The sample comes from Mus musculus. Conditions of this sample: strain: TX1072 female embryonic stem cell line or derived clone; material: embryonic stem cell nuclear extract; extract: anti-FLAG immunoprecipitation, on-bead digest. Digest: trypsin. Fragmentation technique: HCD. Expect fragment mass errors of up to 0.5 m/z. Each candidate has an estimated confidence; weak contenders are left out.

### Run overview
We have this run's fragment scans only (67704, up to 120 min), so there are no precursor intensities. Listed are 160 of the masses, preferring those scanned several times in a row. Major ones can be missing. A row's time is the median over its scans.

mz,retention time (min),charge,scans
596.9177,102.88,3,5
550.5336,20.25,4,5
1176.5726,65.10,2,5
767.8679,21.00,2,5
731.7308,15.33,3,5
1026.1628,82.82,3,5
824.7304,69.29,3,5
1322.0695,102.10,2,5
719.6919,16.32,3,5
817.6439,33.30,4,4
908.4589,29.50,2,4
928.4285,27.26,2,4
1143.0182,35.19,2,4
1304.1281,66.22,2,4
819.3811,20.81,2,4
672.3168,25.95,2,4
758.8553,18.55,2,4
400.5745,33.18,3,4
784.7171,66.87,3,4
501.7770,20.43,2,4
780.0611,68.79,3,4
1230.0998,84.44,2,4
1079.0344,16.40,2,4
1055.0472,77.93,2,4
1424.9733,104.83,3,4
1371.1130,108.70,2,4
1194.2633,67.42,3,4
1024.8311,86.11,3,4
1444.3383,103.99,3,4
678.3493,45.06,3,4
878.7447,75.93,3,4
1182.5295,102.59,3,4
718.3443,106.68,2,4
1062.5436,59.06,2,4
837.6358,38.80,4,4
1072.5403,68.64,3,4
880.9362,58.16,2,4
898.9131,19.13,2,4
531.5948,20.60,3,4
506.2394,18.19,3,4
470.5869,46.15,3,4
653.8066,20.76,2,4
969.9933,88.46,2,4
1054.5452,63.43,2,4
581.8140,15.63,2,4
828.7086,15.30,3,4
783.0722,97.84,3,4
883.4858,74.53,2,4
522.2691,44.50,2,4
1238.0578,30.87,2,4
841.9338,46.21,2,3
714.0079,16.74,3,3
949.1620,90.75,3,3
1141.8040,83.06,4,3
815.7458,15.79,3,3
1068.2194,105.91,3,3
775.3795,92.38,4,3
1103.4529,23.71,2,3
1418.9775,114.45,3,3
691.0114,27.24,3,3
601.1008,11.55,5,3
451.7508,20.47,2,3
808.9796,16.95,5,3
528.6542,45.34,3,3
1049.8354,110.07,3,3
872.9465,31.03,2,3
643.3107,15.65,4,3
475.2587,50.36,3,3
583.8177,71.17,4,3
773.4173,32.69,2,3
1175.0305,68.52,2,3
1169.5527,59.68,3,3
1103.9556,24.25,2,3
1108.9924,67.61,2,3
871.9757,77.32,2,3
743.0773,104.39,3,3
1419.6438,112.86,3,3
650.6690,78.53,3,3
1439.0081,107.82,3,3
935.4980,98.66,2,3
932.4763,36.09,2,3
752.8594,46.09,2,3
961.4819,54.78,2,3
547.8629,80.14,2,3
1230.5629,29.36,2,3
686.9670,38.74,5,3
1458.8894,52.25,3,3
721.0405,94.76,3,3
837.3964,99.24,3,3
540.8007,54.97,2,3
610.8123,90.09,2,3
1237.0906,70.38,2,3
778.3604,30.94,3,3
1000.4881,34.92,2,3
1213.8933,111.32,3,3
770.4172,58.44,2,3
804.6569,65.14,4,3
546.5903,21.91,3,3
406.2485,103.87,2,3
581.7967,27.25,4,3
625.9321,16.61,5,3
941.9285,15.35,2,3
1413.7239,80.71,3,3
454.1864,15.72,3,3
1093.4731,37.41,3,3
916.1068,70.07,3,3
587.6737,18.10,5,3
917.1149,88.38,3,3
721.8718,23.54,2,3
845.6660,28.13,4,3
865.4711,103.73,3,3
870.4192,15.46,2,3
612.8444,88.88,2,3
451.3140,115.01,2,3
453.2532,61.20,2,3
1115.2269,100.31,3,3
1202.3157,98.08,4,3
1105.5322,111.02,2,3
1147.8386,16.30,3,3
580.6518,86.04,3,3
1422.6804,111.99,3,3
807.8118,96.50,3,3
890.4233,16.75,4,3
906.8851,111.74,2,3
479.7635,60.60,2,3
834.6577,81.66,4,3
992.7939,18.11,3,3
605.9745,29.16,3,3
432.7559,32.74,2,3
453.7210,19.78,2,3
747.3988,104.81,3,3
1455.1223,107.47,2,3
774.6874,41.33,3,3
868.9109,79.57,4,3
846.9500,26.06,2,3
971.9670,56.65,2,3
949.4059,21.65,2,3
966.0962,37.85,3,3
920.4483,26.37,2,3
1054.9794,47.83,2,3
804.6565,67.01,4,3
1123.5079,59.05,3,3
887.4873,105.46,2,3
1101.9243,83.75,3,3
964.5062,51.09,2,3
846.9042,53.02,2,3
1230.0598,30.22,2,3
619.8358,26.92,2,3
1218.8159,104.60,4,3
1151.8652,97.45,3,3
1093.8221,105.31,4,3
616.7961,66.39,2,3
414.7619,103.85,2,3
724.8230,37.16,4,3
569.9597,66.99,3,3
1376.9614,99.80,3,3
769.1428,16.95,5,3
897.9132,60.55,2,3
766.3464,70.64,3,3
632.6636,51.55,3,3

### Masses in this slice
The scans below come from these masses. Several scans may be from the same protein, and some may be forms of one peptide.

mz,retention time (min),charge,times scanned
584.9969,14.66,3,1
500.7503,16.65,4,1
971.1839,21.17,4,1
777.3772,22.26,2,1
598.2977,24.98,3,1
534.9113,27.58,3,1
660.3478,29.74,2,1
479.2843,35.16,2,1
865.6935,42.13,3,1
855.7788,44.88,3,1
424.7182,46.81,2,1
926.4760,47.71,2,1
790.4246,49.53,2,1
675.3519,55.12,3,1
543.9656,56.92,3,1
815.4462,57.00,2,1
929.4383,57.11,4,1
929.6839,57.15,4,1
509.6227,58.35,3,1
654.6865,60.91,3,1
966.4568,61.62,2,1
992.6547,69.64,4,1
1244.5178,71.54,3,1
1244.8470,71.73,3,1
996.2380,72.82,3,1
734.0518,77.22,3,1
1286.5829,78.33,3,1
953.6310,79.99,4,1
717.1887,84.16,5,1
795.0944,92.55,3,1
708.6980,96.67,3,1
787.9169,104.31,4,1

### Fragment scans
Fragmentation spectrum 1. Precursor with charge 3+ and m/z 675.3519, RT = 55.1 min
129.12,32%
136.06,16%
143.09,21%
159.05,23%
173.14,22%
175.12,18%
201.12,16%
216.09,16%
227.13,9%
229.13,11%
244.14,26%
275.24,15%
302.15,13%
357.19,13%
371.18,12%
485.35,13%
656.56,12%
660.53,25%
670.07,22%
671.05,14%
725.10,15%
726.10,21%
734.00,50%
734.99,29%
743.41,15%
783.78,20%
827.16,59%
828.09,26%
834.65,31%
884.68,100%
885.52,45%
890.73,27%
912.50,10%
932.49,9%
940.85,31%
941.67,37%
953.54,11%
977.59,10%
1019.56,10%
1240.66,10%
Leading candidate: NELTVQVSSLHAALEQER (probable, 90%)
Source protein: G kinase-anchoring protein 1 (Gkap1, Q9JMB0)
Peak labels:
734.00 y13^2
834.65 y15^2
244.14 b2
783.78 y14^2
175.12 y1
216.09 a2
357.19 b3
953.54 y8
1240.66 y11
227.13 b2-17

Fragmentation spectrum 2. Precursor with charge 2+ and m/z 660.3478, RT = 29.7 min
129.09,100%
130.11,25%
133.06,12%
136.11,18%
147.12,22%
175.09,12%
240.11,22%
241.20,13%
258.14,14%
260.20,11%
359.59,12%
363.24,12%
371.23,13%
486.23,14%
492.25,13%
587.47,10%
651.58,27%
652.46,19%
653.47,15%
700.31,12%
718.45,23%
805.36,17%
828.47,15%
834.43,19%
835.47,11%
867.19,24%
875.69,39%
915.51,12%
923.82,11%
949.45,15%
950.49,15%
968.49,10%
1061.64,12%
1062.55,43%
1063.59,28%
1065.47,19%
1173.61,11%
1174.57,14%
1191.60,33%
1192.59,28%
Leading candidate: KELDTIQECIK (secure, 99%)
Source protein: Uveal autoantigen with coiled-coil domains and ankyrin repeats (Uaca, Q8CGB3)
Peak labels:
129.09 y1-18
1062.55 y9
1191.60 y10
1063.59 y9 iso1
1192.59 y10 iso1
651.58 parent-18^2
240.11 b2-18
147.12 y1
834.43 y7
949.45 y8
828.47 b7
258.14 b2
486.23 b4
1174.57 y10-17
371.23 b3
492.25 y4
363.24 y3
700.31 b6
260.20 y2
835.47 y7 iso1
1173.61 b10

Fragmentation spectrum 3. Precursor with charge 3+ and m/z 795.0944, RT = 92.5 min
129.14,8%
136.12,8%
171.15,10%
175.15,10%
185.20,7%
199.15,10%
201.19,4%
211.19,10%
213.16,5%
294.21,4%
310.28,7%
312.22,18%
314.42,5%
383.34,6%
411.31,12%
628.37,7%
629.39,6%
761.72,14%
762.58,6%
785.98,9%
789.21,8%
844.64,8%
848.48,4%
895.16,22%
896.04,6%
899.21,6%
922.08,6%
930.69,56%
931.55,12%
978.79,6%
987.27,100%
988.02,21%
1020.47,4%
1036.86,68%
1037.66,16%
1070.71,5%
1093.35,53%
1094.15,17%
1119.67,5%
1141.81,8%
Leading candidate: TPLVLAT[-18.0106]QM[+15.9949]CRPTICQLLIDR (uncertain, 45%); or TPLVLATQM[+15.9949]CRPT[-18.0106]ICQLLIDR (outside chance, 30%); or TPLVLATQM[+15.9949]CRPTICQLLID[-18.0106]R (outside chance, 5%); or something unlisted (outside chance, 20%)
Source protein: Uveal autoantigen with coiled-coil domains and ankyrin repeats (Uaca, Q8CGB3)
Peak labels (first sequence):
987.27 y17^2
1036.86 y18^2
930.69 y16^2
1093.35 y19^2
895.16 y15^2
312.22 b3
761.72 y20^3
411.31 b4
199.15 b2
175.15 y1
171.15 a2
1141.81 y20^2
844.64 y14-18^2
383.34 a4
294.21 b3-18

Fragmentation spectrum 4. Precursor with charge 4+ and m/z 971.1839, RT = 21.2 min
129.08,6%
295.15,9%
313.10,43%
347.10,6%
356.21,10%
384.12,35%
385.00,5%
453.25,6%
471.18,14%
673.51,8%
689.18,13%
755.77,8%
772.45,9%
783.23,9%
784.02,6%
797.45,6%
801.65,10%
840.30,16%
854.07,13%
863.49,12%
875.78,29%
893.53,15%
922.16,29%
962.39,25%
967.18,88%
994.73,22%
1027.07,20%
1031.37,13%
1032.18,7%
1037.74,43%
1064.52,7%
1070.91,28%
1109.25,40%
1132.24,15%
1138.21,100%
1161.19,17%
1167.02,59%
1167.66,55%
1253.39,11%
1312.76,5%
Leading candidate: [-17.0265]-QSNASSDVEVEEKETNVSKEDTDQEEKASNEDVTK (probable, 90%)
Source protein: PC4 and SFRS1-interacting protein (Psip1, Q99JF8)
Peak labels:
1138.21 y30^3
1167.02 y31^3
1037.74 y27^3
313.10 b3
1109.25 y29^3
384.12 b4
875.78 y23^3
1070.91 y28^3
994.73 y26^3
1027.07 y18^2
1161.19 y31-18^3 or y31-17^3
471.18 b5
689.18 y12^2
863.49 y8
1253.39 b23^2
356.21 a4
772.45 b8
295.15 b3-18
129.08 y1-18
347.10 y3
453.25 b5-18
1312.76 y23^2
385.00 b4 iso1

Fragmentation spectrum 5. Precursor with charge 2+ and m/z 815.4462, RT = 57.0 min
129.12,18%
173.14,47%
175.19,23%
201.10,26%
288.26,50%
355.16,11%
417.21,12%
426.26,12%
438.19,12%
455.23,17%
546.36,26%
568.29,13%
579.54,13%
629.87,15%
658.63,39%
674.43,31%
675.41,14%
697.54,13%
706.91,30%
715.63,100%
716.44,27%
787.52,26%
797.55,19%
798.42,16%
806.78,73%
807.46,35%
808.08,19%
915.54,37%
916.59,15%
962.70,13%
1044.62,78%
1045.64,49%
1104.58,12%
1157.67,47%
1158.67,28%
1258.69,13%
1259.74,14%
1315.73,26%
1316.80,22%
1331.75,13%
Leading candidate: SLNGTIEQLKEELR (secure, 99%)
Source protein: Uveal autoantigen with coiled-coil domains and ankyrin repeats (Uaca, Q8CGB3)
Peak labels:
715.63 y12^2
1044.62 y8
806.78 parent-18^2
288.26 y2
1045.64 y8 iso1
173.14 a2
1157.67 y9
658.63 y11^2
915.54 y7
674.43 y5
1158.67 y9 iso1
787.52 y6
201.10 b2
1315.73 y11
546.36 y4
175.19 y1
1316.80 y11 iso1
455.23 b5-18
629.87 y10^2
916.59 y7 iso1
675.41 y5 iso1
1258.69 y10
568.29 b6-18
579.54 y9^2
417.21 y3
355.16 b4-17

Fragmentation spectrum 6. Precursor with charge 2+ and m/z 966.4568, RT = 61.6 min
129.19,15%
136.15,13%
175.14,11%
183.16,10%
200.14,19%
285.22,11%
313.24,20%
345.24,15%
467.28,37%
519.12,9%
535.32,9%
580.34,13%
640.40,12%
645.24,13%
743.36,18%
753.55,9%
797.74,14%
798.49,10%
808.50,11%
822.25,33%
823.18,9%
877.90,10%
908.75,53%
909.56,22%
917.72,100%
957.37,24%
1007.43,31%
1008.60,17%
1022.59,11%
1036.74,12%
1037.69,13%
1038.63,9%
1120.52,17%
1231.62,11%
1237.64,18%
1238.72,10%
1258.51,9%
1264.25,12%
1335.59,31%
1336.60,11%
Leading candidate: QALNGLSQLTYSSGS[+79.9663]PTK (favoured, 80%); or QALNGLSQLTYSS[+79.9663]GSPTK (outside chance, 10%); or QALNGLSQLTYS[+79.9663]SGSPTK (outside chance, 5%)
Source protein: Uveal autoantigen with coiled-coil domains and ankyrin repeats (Uaca, Q8CGB3)
Peak labels (first sequence):
917.72 parent-98^2
467.28 b5-17
1007.43 y9
1335.59 y12
957.37 parent-18^2
313.24 b3
200.14 b2
743.36 y7
1237.64 y12-98
1120.52 y10
129.19 y1-18
345.24 y3
645.24 y7-98
136.15 Y immonium
580.34 b6-17
285.22 a3
1336.60 y12 iso1
1022.59 y10-98
808.50 y8-98
1231.62 y11-17
1238.72 y12-98 iso1
183.16 b2-17
753.55 y14^2

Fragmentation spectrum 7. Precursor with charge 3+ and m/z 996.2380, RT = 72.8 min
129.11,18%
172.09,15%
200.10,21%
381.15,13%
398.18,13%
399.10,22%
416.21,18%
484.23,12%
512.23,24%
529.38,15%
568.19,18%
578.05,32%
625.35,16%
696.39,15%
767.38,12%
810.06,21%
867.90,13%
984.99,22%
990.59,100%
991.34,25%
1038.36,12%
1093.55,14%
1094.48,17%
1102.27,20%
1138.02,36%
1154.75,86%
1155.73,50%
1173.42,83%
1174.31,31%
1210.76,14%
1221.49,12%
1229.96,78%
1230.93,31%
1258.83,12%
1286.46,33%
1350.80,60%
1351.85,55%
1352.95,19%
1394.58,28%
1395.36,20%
Leading candidate: QASEILAAQNLLQKQPVPLEQVEALKK (probable, 90%)
Source protein: Uveal autoantigen with coiled-coil domains and ankyrin repeats (Uaca, Q8CGB3)
Peak labels:
990.59 parent-18^3
1154.75 y10
1173.42 y21^2
1229.96 y22^2
1350.80 y12
1351.85 y12 iso1
1155.73 y10 iso1
1138.02 y20^2
1286.46 y23^2
578.05 y10^2
1394.58 y25^2
512.23 b5-17
399.10 b4-17
810.06 b15-18^2
200.10 b2
1102.27 y19^2
129.11 y1-18
416.21 b4
625.35 b6-17
696.39 b7-17
172.09 a2
529.38 b5 or y9^2
398.18 b4-18
867.90 y15^2 or b16^2
767.38 b8-17
1038.36 y18^2

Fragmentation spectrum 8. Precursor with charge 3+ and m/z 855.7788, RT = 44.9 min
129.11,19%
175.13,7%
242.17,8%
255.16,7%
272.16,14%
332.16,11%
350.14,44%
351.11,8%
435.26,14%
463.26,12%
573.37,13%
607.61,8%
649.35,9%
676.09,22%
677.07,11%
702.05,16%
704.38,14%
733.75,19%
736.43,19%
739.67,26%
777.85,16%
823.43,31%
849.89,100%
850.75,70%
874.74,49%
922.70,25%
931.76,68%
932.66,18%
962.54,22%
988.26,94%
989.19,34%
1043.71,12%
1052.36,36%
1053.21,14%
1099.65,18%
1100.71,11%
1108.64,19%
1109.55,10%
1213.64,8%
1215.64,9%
Leading candidate: FSDLKLNGPQDHNHLLYSTIPR (secure, 99%)
Source protein: Catenin delta-1 (Ctnnd1, P30999)
Peak labels:
988.26 y17^2
931.76 y16^2
874.74 y15^2
350.14 b3
1052.36 y18^2
739.67 y19^3
922.70 y16-18^2
962.54 y8
676.09 y11^2
1108.64 y19^2
736.43 y6
1099.65 y9
777.85 y20^3
702.05 y18^3
435.26 a4
272.16 y2
704.38 b6
573.37 y5
463.26 b4
1100.71 y9 iso1
332.16 b3-18
1215.64 b11
351.11 b3 iso1
1213.64 y10
175.13 y1
255.16 y2-17

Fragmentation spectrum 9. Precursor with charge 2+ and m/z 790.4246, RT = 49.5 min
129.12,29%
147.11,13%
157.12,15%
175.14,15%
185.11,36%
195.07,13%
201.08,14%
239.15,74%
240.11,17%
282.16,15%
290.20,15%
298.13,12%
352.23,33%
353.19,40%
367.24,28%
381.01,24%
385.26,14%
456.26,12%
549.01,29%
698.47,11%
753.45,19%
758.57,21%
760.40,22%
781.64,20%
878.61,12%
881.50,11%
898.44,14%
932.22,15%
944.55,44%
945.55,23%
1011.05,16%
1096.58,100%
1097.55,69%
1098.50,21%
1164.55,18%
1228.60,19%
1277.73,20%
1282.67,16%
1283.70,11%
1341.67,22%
Leading candidate: LALSVPTEKFESMK (probable, 90%)
Source protein: Uveal autoantigen with coiled-coil domains and ankyrin repeats (Uaca, Q8CGB3)
Peak labels:
1096.58 y9
1097.55 y9 iso1
185.11 b2
549.01 y9^2
129.12 y1-18
367.24 b4-18
781.64 parent-18^2
1282.67 y11
157.12 a2
385.26 b4
898.44 y7
147.11 y1
456.26 a5
298.13 b3
881.50 y7-17
1283.70 y11 iso1
698.47 y12^2

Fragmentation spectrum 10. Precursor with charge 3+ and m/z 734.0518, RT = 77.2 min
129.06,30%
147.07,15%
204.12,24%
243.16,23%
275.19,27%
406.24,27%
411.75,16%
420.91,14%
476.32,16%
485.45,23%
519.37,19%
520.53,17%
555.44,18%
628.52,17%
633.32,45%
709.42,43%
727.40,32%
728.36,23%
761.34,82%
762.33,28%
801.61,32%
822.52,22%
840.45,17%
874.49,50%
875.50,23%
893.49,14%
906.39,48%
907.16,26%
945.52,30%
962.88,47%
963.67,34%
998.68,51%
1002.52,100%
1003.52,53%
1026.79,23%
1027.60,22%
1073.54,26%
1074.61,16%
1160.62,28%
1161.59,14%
Leading candidate: ESKTPAILEASAGAIQNLCAGR (secure, 99%)
Source protein: Catenin delta-1 (Ctnnd1, P30999)
Peak labels:
1002.52 y10
761.34 y7
1003.52 y10 iso1
874.49 y8
633.32 y6
709.42 b7-18
727.40 b7
945.52 y9
1160.62 y12
762.33 y7 iso1
406.24 y4
1073.54 y11
485.45 b9^2
875.50 y8 iso1
822.52 b8-18
519.37 y5
555.44 b11-18^2
628.52 b13^2
840.45 b8
1074.61 y11 iso1
1161.59 y12 iso1
420.91 b8^2

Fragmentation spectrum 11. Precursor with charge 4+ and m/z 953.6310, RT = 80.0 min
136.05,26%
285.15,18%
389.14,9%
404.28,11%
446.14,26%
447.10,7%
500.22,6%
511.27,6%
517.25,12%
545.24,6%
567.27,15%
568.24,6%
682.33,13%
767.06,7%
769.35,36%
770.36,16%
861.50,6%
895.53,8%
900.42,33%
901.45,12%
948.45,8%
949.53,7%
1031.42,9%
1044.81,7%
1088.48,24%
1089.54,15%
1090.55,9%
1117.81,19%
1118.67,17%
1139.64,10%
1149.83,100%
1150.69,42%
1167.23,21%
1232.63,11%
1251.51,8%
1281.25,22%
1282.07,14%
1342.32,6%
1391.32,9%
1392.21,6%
Leading candidate: no peptide assigned

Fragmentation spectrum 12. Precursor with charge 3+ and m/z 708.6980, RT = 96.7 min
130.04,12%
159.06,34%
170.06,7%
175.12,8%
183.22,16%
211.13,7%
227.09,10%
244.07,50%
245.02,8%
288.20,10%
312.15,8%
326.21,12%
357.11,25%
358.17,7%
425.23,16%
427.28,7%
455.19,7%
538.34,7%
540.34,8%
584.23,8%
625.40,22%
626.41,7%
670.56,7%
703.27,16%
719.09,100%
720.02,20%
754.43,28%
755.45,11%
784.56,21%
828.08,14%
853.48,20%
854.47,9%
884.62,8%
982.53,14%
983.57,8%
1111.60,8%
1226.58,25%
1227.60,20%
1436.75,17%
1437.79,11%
Leading candidate: WGLLSMPIDEEVESLHLR (secure, 99%)
Source protein: DnaJ heat shock protein family (Hsp40) member C13 (Dnajc13, D4AFX7)
Peak labels:
719.09 y12^2
244.07 b2
159.06 W immonium
754.43 y6
1226.58 y10
357.11 b3
625.40 y5
784.56 y13^2
853.48 y7
1227.60 y10 iso1
1436.75 y12
425.23 y3
982.53 y8
828.08 y14^2
1437.79 y12 iso1
755.45 y6 iso1
288.20 y2
854.47 y7 iso1
884.62 y15^2
1111.60 y9
983.57 y8 iso1
175.12 y1
670.56 y11^2
427.28 y7^2
538.34 y4
358.17 b3 iso1
626.41 y5 iso1

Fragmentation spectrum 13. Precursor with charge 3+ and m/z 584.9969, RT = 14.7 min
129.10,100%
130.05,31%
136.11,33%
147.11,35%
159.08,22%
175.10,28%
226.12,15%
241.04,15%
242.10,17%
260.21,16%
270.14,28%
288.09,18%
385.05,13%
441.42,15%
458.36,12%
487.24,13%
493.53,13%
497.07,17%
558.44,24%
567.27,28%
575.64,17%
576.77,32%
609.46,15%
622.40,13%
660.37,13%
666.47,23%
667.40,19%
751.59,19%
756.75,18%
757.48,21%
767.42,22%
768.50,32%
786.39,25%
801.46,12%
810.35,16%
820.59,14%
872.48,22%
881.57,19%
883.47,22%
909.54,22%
Leading candidate: EPQVKWLEQQVAK[+14.0157]R (outside chance, 25%); or something unlisted (favoured, 75%)
Source protein: Furin (Furin, P23188), if the peptide is right
Peak labels:
768.50 b6
175.10 y1
159.08 W immonium
872.48 y7
881.57 b7
441.42 b7^2
385.05 b6^2
487.24 y4
493.53 y8^2

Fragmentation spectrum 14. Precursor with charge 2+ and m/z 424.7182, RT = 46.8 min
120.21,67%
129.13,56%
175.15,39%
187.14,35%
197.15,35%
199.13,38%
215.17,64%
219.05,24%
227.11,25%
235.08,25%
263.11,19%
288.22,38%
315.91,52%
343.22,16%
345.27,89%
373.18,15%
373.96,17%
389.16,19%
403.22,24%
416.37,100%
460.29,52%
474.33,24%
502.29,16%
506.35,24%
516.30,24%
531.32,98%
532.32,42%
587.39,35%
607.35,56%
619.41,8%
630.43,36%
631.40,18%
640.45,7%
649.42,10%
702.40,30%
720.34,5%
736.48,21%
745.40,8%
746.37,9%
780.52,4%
Leading candidate: QLCDTLR (secure, 99%)
Source protein: DnaJ heat shock protein family (Hsp40) member C13 (Dnajc13, D4AFX7)
Peak labels:
345.27 b3
607.35 y5
460.29 b4
175.15 y1
288.22 y2
702.40 y6-18
389.16 y3
720.34 y6

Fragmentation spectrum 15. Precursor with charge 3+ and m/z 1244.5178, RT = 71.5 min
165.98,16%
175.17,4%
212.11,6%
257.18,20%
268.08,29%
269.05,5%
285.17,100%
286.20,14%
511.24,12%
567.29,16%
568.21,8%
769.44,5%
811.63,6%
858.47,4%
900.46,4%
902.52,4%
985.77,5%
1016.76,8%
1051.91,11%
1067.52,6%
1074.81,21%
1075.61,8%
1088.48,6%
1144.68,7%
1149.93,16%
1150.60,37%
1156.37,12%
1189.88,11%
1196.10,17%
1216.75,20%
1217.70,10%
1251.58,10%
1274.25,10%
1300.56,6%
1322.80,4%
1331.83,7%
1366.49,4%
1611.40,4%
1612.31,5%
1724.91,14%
Leading candidate: FHPEPYGLEDDQRSMGYDDLDYGMMSDYGTAR (probable, 90%)
Source protein: Catenin delta-1 (Ctnnd1, P30999)
Peak labels:
285.17 b2
268.08 b2-17
1074.81 y28^3 or y19^2
257.18 a2
1216.75 y21^2
567.29 y5
1149.93 y30^3
511.24 b4
1189.88 y31-18^3 or y31-17^3
1251.58 y11
1274.25 y22^2
1331.83 y23^2
1088.48 y10
1300.56 b11
811.63 y21^3
769.44 y7
175.17 y1
1611.40 y28^2
1366.49 y12
900.46 y8

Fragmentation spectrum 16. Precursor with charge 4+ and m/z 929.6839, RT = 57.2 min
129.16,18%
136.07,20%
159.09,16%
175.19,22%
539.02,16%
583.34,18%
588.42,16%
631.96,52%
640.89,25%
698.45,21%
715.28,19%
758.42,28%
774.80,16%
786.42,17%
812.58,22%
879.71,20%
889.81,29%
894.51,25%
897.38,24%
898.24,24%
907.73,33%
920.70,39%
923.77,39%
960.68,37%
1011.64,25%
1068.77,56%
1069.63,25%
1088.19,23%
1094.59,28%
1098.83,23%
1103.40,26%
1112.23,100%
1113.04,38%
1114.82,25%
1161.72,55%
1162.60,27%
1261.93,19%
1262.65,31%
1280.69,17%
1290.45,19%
Leading candidate: TTDRSEESTSVSLVSDTDYDTQNSVSVLDAHTVR isolated at M+1 (uncertain, 40%); or TTDRSEESTSVSLVSDTDYDTQ[+0.9840]NSVSVLDAHTVR (outside chance, 20%); or TTDRSEESTSVSLVSDTDYDTQN[+0.9840]SVSVLDAHTVR (outside chance, 20%); or something unlisted (outside chance, 20%)
Source protein: Breast cancer type 1 susceptibility protein homolog (Brca1, P48754), if the peptide is right
Peak labels (first sequence):
1112.23 y20^2
1068.77 y19^2
1161.72 y21^2
960.68 y17^2
1262.65 b12-18
889.81 b17-18^2 or b17-17^2
1094.59 b10
640.89 b12^2 or y17^3
898.24 b17^2
175.19 y1
698.45 y6
136.07 Y immonium
1261.93 y23^2
583.34 y5
1280.69 b12 or y12-17
774.80 y21^3

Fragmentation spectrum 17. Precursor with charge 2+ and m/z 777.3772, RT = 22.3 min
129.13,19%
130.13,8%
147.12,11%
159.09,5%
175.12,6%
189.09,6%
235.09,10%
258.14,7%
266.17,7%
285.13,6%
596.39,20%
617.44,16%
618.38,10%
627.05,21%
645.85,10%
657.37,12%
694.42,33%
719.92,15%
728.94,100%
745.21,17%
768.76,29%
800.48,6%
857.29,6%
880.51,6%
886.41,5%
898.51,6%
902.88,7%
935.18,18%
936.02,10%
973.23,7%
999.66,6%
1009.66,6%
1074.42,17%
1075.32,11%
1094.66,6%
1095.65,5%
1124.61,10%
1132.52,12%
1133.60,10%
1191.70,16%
Leading candidate: WDKDEYEKLAEK (secure, 99%)
Source protein: Zinc finger matrin-type protein 2 (Zmat2, Q9CPW7)
Peak labels:
627.05 y10^2
129.13 y1-18
657.37 b5-17
147.12 y1
1124.61 y9
258.14 y2-18
285.13 b2-17
1009.66 y8
880.51 y7
1094.66 b8

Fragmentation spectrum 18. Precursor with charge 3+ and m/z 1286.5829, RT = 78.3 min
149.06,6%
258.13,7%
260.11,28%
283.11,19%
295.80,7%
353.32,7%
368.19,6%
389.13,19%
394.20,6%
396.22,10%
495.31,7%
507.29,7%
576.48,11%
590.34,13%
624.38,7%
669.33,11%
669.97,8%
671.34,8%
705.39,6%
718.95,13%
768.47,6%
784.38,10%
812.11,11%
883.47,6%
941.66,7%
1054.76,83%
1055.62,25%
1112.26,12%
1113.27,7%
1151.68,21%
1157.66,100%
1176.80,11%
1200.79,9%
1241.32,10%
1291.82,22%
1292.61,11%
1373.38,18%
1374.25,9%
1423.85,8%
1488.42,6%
Leading candidate: MQEPGQIVETYTEEDPEGAMSVVSVETTDDGTTRR (secure, 99%)
Source protein: Catenin delta-1 (Ctnnd1, P30999)
Peak labels:
1157.66 y32^3
1054.76 y20^2
260.11 b2
1291.82 y24^2
1151.68 y10
389.13 b3
1373.38 y25^2
590.34 y5
718.95 y13^2
1112.26 y21^2
576.48 y10^2
669.33 y12^2
812.11 y15^2
1176.80 y22^2
784.38 b7
1241.32 y23^2
1423.85 y26^2
671.34 b6
941.66 y18^2
353.32 y6^2
295.80 y5^2
705.39 y6
1488.42 y27^2
768.47 y14^2
883.47 b8

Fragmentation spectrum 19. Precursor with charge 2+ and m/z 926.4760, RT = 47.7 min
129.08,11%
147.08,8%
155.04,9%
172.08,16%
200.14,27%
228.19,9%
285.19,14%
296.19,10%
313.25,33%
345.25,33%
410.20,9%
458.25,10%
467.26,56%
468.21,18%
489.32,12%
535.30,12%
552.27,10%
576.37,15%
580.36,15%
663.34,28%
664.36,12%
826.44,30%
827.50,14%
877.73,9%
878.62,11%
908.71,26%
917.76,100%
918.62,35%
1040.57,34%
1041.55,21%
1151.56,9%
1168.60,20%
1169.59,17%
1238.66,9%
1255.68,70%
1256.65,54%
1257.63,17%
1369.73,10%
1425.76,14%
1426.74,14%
Leading candidate: QALNGLSQLTYSSGSPTK (secure, 99%)
Source protein: Uveal autoantigen with coiled-coil domains and ankyrin repeats (Uaca, Q8CGB3)
Peak labels:
917.76 parent-18^2
1255.68 y12
467.26 b5-17
1256.65 y12 iso1
1040.57 y10
313.25 b3
345.25 y3
826.44 y8
663.34 y7
200.14 b2
1041.55 y10 iso1
1168.60 y11
468.21 b5-17 iso1
1169.59 y11 iso1
172.08 a2
580.36 b6-17
576.37 y6
827.50 y8 iso1
1425.76 y14
1426.74 y14 iso1
285.19 a3
664.36 y7 iso1
489.32 y5
129.08 y1-18
296.19 b3-17
1238.66 y12-17
410.20 b4-17
1151.56 y11-17
147.08 y1

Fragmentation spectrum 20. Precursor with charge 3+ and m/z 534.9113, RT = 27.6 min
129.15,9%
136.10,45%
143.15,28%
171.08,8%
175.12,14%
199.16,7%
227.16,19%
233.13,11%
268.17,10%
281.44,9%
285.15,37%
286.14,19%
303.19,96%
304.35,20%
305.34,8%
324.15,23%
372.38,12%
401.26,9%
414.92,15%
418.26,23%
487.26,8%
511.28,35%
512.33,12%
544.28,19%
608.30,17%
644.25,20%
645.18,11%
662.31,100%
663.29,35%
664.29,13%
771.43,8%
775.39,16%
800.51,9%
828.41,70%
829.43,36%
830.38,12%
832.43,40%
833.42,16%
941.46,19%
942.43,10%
Against scan 15, this peptide measures about 2128.82 Da lighter. The peaks in common include scan 15's b2, b4 and y1.
Leading candidate: FHPEPYGLEDDQR (secure, 99%)
Source protein: Catenin delta-1 (Ctnnd1, P30999)
Peak labels:
662.31 y5
303.19 y2
828.41 b7
136.10 Y immonium
832.43 y7
285.15 b2
829.43 b7 iso1
511.28 b4
663.29 y5 iso1
143.15 b2^2
418.26 y3
644.25 y5-18
941.46 b8
608.30 b5
833.42 y7 iso1
775.39 y6
414.92 b7^2
175.12 y1
512.33 b4 iso1
942.43 b8 iso1
401.26 y3-17
771.43 b6

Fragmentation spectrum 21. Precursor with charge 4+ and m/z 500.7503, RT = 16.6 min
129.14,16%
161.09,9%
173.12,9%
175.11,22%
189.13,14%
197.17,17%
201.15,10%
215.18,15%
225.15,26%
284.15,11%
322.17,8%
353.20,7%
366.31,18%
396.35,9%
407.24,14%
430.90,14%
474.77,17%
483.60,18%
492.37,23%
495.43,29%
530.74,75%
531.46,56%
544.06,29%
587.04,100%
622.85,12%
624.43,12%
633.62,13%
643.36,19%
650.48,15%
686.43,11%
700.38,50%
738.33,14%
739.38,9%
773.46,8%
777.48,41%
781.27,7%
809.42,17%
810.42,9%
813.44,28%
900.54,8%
Leading candidate: ELQDRNALAEEAREAER (secure, 99%)
Source protein: Uveal autoantigen with coiled-coil domains and ankyrin repeats (Uaca, Q8CGB3)
Peak labels:
587.04 y15^3 or y10^2
530.74 y9^2
495.43 y8^2
544.06 y14^3
813.44 b14^2
225.15 b2-18
175.11 y1
643.36 y5-17
366.31 y6^2
809.42 b7-18
215.18 a2
430.90 y7^2
738.33 b6-18
622.85 y11^2
624.43 y16^3 or b5-18
353.20 b3-18

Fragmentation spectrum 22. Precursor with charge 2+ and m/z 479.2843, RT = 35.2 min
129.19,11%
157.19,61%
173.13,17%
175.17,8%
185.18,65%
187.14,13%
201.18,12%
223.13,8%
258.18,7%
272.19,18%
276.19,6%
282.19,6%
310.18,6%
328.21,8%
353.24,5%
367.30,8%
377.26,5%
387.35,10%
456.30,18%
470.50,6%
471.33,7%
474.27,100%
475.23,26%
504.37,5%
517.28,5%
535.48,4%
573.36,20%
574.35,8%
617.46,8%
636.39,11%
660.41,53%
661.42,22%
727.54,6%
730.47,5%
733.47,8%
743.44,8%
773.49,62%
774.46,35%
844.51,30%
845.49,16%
Relative to scan 9, this peptide measures about 622.28 Da lighter. Shared peaks include that scan's b2. Moved by the same mass, divided by the ion's charge: scan 9's y7 to 276.19 (y2 here), y9 to 474.27 (y4 here), y11 to 660.41 (y6 here), y12^2 to 387.35 (y7^2 here).
Leading candidate: LALSVPTEK (secure, 99%)
Source protein: Uveal autoantigen with coiled-coil domains and ankyrin repeats (Uaca, Q8CGB3)
Peak labels:
474.27 y4
185.18 b2
773.49 y7
157.19 a2
660.41 y6
774.46 y7 iso1
844.51 y8
475.23 y4 iso1
661.42 y6 iso1
573.36 y5
456.30 y4-18
845.49 y8 iso1
129.19 y1-18
387.35 y7^2
574.35 y5 iso1
367.30 b4-18
258.18 y2-18
470.50 parent-18^2
276.19 y2
377.26 y3

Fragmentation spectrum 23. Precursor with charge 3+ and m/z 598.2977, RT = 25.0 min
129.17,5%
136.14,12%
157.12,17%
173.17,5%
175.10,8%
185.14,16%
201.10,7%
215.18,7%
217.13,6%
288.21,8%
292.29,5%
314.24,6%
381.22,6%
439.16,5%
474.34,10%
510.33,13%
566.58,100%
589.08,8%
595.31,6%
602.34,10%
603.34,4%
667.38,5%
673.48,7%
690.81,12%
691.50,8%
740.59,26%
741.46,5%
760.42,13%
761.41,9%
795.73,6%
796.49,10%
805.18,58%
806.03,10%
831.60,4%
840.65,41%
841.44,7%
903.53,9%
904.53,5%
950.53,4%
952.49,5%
Leading candidate: LAEVGRDYESAQGEIR (secure, 99%)
Source protein: Uveal autoantigen with coiled-coil domains and ankyrin repeats (Uaca, Q8CGB3)
Peak labels:
805.18 y14^2
840.65 y15^2
740.59 y13^2
157.12 a2 or y1-18
185.14 b2
760.42 y7
136.14 Y immonium
690.81 y12^2
602.34 y5
474.34 y4
175.10 y1
288.21 y2
673.48 y6
314.24 b3
831.60 y15-18^2
603.34 y5 iso1

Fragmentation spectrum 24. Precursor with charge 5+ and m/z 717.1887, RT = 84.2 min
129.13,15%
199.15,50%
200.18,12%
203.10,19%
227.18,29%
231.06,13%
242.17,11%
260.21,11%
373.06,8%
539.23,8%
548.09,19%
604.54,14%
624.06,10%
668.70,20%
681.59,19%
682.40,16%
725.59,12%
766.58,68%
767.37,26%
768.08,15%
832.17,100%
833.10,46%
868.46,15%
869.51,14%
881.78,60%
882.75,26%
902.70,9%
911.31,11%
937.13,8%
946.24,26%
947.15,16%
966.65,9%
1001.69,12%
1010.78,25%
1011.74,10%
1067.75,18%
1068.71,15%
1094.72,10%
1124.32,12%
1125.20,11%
Leading candidate: ILLDKVNGLQLQLNEEVMVADDLESEREKLK (secure, 99%)
Source protein: a variant or close relative of Uveal autoantigen with coiled-coil domains and ankyrin repeats (Uaca, Q8CGB3)
Peak labels:
832.17 y14^2
766.58 y13^2
881.78 y15^2
199.15 a2
227.18 b2
946.24 y16^2
1010.78 y17^2
668.70 b12^2
548.09 b10^2
681.59 y11^2
1067.75 y18^2
129.13 y1-18
604.54 b11^2
1001.69 y17-18^2 or y8-17
1124.32 y19^2
242.17 y2-18
911.31 b16^2
260.21 y2
624.06 y10^2
1094.72 b10
966.65 b9
937.13 y16-18^2

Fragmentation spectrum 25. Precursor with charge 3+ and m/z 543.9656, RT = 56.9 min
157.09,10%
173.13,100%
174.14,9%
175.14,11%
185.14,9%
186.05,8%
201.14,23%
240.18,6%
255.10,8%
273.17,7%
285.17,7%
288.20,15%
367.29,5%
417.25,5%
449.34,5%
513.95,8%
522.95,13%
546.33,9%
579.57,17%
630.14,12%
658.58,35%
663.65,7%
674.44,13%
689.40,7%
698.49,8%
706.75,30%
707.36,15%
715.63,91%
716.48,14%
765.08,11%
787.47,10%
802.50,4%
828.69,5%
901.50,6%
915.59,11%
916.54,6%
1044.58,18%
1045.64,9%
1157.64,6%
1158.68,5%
The same neutral mass as scan 5, at another charge and at about the same time. Recurring here: that scan's y6, y7, y8, y9, y9^2, y10^2, y11^2 and y12^2.
Leading candidate: SLNGTIEQLKEELR (secure, 99%)
Source protein: Uveal autoantigen with coiled-coil domains and ankyrin repeats (Uaca, Q8CGB3)
Peak labels:
173.13 a2
715.63 y12^2
658.58 y11^2
201.14 b2
1044.58 y8
579.57 y9^2
288.20 y2
522.95 y8^2
674.44 y5
630.14 y10^2
915.59 y7
175.14 y1
157.09 y1-18
787.47 y6
1045.64 y8 iso1
546.33 y4
513.95 y8-18^2
1157.64 y9
916.54 y7 iso1
1158.68 y9 iso1
449.34 y7-18^2
417.25 y3

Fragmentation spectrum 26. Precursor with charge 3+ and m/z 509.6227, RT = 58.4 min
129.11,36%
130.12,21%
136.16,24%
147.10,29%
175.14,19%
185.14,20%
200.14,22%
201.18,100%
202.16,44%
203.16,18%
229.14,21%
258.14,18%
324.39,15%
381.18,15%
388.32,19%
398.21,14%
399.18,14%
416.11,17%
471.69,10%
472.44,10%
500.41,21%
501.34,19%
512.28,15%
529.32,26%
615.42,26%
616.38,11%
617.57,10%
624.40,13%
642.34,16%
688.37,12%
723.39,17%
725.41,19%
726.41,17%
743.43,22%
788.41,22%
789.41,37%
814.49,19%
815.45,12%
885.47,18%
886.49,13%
Leading candidate: QASEILAAQNLLQK (secure, 99%)
Source protein: Uveal autoantigen with coiled-coil domains and ankyrin repeats (Uaca, Q8CGB3)
Peak labels:
129.11 y1-18
147.10 y1
615.42 y5
529.32 b5
200.14 b2
743.43 y6
501.34 y4
814.49 y7
725.41 y6-18
388.32 y3
885.47 y8
258.14 y2-17
416.11 b4
642.34 b6
512.28 b5-17
399.18 b4-17
398.21 b4-18
624.40 b6-18
886.49 y8 iso1
815.45 y7 iso1
616.38 y5 iso1

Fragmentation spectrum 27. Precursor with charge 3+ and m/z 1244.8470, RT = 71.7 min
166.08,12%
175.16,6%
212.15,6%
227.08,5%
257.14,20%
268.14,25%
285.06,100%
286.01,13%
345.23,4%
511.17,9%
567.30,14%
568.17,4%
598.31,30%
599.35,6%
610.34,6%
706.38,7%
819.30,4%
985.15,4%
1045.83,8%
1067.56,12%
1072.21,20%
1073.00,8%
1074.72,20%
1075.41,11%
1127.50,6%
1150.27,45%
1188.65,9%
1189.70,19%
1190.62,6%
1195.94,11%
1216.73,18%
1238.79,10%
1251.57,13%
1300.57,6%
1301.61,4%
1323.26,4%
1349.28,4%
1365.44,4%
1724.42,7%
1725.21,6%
Against scan 15, the neutral mass is about 0.99 Da heavier. Recurring here: that scan's b2, b4, b11, y1, y5, y11, y21^2 and y30^3.
Leading candidate: FHPEPYGLEDDQ[+0.9840]RSMGYDDLDYGMMSDYGTAR (uncertain, 60%); or FHPEPYGLEDDQRSMGYDDLDYGMMSDYGTAR isolated at M+1 (outside chance, 5%); or FHPEPYGLEDDQR[+0.9840]SMGYDDLDYGMMSDYGTAR (outside chance, 5%); or something unlisted (outside chance, 30%)
Source protein: Catenin delta-1 (Ctnnd1, P30999), if the peptide is right
Peak labels (first sequence):
285.06 b2
1150.27 y30^3
268.14 b2-17
257.14 a2
1074.72 y19^2
1216.73 y21^2
567.30 y5
1251.57 y11
1195.94 y31^3
1238.79 parent-18^3
511.17 b4
1127.50 b19^2
175.16 y1
1300.57 b11
1301.61 b11 iso1
568.17 y5 iso1

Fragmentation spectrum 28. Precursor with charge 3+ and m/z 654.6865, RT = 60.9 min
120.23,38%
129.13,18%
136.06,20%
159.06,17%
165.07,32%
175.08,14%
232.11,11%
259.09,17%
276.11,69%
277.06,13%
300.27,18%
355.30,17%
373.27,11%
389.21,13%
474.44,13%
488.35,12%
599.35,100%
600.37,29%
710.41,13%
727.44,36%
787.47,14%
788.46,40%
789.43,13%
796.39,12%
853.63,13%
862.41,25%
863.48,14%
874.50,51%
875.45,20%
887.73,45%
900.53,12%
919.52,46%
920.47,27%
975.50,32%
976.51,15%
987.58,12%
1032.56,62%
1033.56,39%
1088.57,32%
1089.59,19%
Leading candidate: TSPARGYELLFQPEVVR (secure, 99%)
Source protein: Catenin delta-1 (Ctnnd1, P30999)
Peak labels:
599.35 y5
874.50 y7
887.73 y15^2
120.23 F immonium
727.44 y6
975.50 b9
1088.57 b10
600.37 y5 iso1
862.41 b8
875.45 y7 iso1
136.06 Y immonium
1089.59 b10 iso1
300.27 y5^2
355.30 y3-18
976.51 b9 iso1
863.48 b8 iso1
175.08 y1
710.41 y6-17
488.35 b9^2
987.58 y8
373.27 y3

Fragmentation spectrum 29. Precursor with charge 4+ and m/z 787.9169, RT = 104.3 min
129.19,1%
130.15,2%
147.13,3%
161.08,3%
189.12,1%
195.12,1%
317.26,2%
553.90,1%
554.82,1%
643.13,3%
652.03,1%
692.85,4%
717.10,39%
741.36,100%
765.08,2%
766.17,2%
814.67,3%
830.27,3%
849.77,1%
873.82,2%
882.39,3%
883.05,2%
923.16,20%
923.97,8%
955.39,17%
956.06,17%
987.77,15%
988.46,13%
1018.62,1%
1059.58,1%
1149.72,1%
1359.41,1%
Leading candidate: GMPPPSNWRQPELPEVIAMLGFRLDAVK (probable, 90%)
Source protein: Catenin delta-1 (Ctnnd1, P30999)
Peak labels:
717.10 y13^2
923.16 y24^3
955.39 y25^3
956.06 b17-18^2
987.77 y26^3
161.08 a2
830.27 y15^2
147.13 y1
317.26 y3
189.12 b2

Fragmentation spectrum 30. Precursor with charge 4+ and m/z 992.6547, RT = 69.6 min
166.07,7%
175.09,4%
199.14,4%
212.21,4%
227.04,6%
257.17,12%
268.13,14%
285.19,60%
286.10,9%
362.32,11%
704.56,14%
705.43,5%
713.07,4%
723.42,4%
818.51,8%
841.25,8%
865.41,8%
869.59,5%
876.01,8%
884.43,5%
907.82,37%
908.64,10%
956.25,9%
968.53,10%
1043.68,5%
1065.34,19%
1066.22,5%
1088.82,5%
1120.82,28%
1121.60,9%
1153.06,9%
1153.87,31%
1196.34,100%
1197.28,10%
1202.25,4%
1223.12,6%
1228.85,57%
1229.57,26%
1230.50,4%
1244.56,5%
Leading candidate: FHPEPY[+79.9663]GLEDDQRSMGYDDLDYGMMSDYGTARR (uncertain, 45%); or FHPEPYGLEDDQRS[+79.9663]MGYDDLDYGMMSDYGTARR (outside chance, 20%); or FHPEPYGLEDDQRSMGY[+79.9663]DDLDYGMMSDYGTARR (outside chance, 15%); or something unlisted (outside chance, 20%)
Source protein: Catenin delta-1 (Ctnnd1, P30999)
Peak labels (first sequence):
1196.34 y30^3
285.19 b2
1228.85 y31^3
1120.82 y28^3
268.13 b2-17
704.56 y12^2
257.17 a2
362.32 y6^2
818.51 y14^2
876.01 y15^2
166.07 y2^2
1244.56 y11
723.42 y6
175.09 y1

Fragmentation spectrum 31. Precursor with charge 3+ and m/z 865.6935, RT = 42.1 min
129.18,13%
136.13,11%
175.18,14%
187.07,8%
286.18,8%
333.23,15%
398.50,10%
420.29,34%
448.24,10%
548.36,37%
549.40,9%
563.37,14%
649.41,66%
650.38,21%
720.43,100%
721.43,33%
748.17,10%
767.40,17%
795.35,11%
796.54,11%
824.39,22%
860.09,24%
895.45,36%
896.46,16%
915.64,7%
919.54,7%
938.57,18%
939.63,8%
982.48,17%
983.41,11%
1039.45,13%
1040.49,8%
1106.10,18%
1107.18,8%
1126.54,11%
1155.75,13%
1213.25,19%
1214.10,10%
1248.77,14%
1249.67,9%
Leading candidate: SLNGGSDAQESNHPQHNGDSN[+0.9840]EDGK (uncertain, 40%); or SLN[+0.9840]GGSDAQESNHPQHNGDSNEDGK (outside chance, 10%); or something unlisted (uncertain, 50%)
Source protein: PC4 and SFRS1-interacting protein (Psip1, Q99JF8), if the peptide is right
Peak labels (first sequence):
649.41 b13^2 or b19^3
860.09 parent-18^3
938.57 y17-18^2
563.37 y5
129.18 y1-18
748.17 y7-17
448.24 y4
187.07 y2-17
919.54 y9-17
915.64 b18^2

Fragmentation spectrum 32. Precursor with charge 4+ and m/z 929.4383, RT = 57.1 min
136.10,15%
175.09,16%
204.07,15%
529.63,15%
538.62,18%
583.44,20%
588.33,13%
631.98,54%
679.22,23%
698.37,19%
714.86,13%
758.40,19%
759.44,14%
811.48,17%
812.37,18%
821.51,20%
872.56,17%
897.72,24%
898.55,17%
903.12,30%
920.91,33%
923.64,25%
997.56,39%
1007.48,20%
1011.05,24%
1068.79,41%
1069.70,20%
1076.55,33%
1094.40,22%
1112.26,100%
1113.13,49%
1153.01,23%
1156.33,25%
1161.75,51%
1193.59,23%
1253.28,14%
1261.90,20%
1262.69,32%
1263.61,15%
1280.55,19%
Leading candidate: TTDRSEESTSVSLVSDTDYDTQNSVSVLDAHTVR (probable, 90%)
Source protein: Breast cancer type 1 susceptibility protein homolog (Brca1, P48754)
Peak labels:
1112.26 y20^2
1161.75 y21^2
1068.79 y19^2
997.56 y9
1076.55 b10-18
903.12 y16^2
1011.05 y18^2
1193.59 b11
1153.01 y21-17^2 or y21-18^2
1094.40 b10
1261.90 y23^2
821.51 y15^2
583.44 y5
1007.48 b9
1280.55 b12
698.37 y6
811.48 y7
175.09 y1
136.10 Y immonium

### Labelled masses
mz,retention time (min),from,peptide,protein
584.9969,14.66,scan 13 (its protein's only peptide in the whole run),EPQVKWLEQQVAK[+14.0157]R (only a guess),"Furin, if the peptide is right (rests on one peptide)"
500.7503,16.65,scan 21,ELQDRNALAEEAREAER,Uaca
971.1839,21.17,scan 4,[-17.0265]-QSNASSDVEVEEKETNVSKEDTDQEEKASNEDVTK,Psip1
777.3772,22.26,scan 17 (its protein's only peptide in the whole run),WDKDEYEKLAEK,Zmat2 (rests on one peptide)
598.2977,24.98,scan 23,LAEVGRDYESAQGEIR,Uaca
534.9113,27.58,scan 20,FHPEPYGLEDDQR,Ctnnd1
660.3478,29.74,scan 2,KELDTIQECIK,Uaca
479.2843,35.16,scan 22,LALSVPTEK,Uaca
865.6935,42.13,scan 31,SLNGGSDAQESNHPQHNGDSN[+0.9840]EDGK (only a guess),"Psip1, if the peptide is right"
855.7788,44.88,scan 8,FSDLKLNGPQDHNHLLYSTIPR,Ctnnd1
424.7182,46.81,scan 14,QLCDTLR,Dnajc13
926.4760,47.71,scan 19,QALNGLSQLTYSSGSPTK,Uaca
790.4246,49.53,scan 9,LALSVPTEKFESMK,Uaca
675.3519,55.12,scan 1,NELTVQVSSLHAALEQER,Gkap1
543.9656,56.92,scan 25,SLNGTIEQLKEELR,Uaca
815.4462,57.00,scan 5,SLNGTIEQLKEELR,Uaca
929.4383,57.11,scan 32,TTDRSEESTSVSLVSDTDYDTQNSVSVLDAHTVR,Brca1
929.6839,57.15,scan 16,TTDRSEESTSVSLVSDTDYDTQNSVSVLDAHTVR isolated at M+1 (only a guess),"Brca1, if the peptide is right"
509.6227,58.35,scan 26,QASEILAAQNLLQK,Uaca
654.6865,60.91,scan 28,TSPARGYELLFQPEVVR,Ctnnd1
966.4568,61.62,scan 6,QALNGLSQLTYSSGS[+79.9663]PTK (site uncertain),Uaca
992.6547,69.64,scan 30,FHPEPY[+79.9663]GLEDDQRSMGYDDLDYGMMSDYGTARR (site uncertain),Ctnnd1
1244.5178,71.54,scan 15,FHPEPYGLEDDQRSMGYDDLDYGMMSDYGTAR,Ctnnd1
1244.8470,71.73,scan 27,FHPEPYGLEDDQ[+0.9840]RSMGYDDLDYGMMSDYGTAR (uncertain),"Ctnnd1, if the peptide is right"
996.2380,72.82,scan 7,QASEILAAQNLLQKQPVPLEQVEALKK,Uaca
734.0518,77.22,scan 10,ESKTPAILEASAGAIQNLCAGR,Ctnnd1
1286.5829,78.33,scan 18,MQEPGQIVETYTEEDPEGAMSVVSVETTDDGTTRR,Ctnnd1
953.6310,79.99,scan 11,no label,-
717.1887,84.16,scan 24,ILLDKVNGLQLQLNEEVMVADDLESEREKLK,a variant or close relative of Uaca
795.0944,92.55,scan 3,TPLVLAT[-18.0106]QM[+15.9949]CRPTICQLLIDR (site uncertain),Uaca
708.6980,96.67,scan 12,WGLLSMPIDEEVESLHLR,Dnajc13
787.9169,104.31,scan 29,GMPPPSNWRQPELPEVIAMLGFRLDAVK,Ctnnd1

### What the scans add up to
- Scans 2, 3, 5, 6, 7, 9, 19, 21, 22, 23, 24, 25 and 26: 11 peptides of Uveal autoantigen with coiled-coil domains and ankyrin repeats (Uaca, Q8CGB3) or of its close relatives.
- Scans 8, 10, 15, 18, 20, 28, 29 and 30: 8 peptides of Catenin delta-1 (Ctnnd1, P30999). These scans cover residues 80-136, 275-307, 356-383, 650-666 and 674-695 of its 938 residues. Scan 27 may belong here too.
- Scans 12 and 14: 2 peptides of DnaJ heat shock protein family (Hsp40) member C13 (Dnajc13, D4AFX7). These scans cover residues 343-360 and 1265-1271 of its 2248 residues.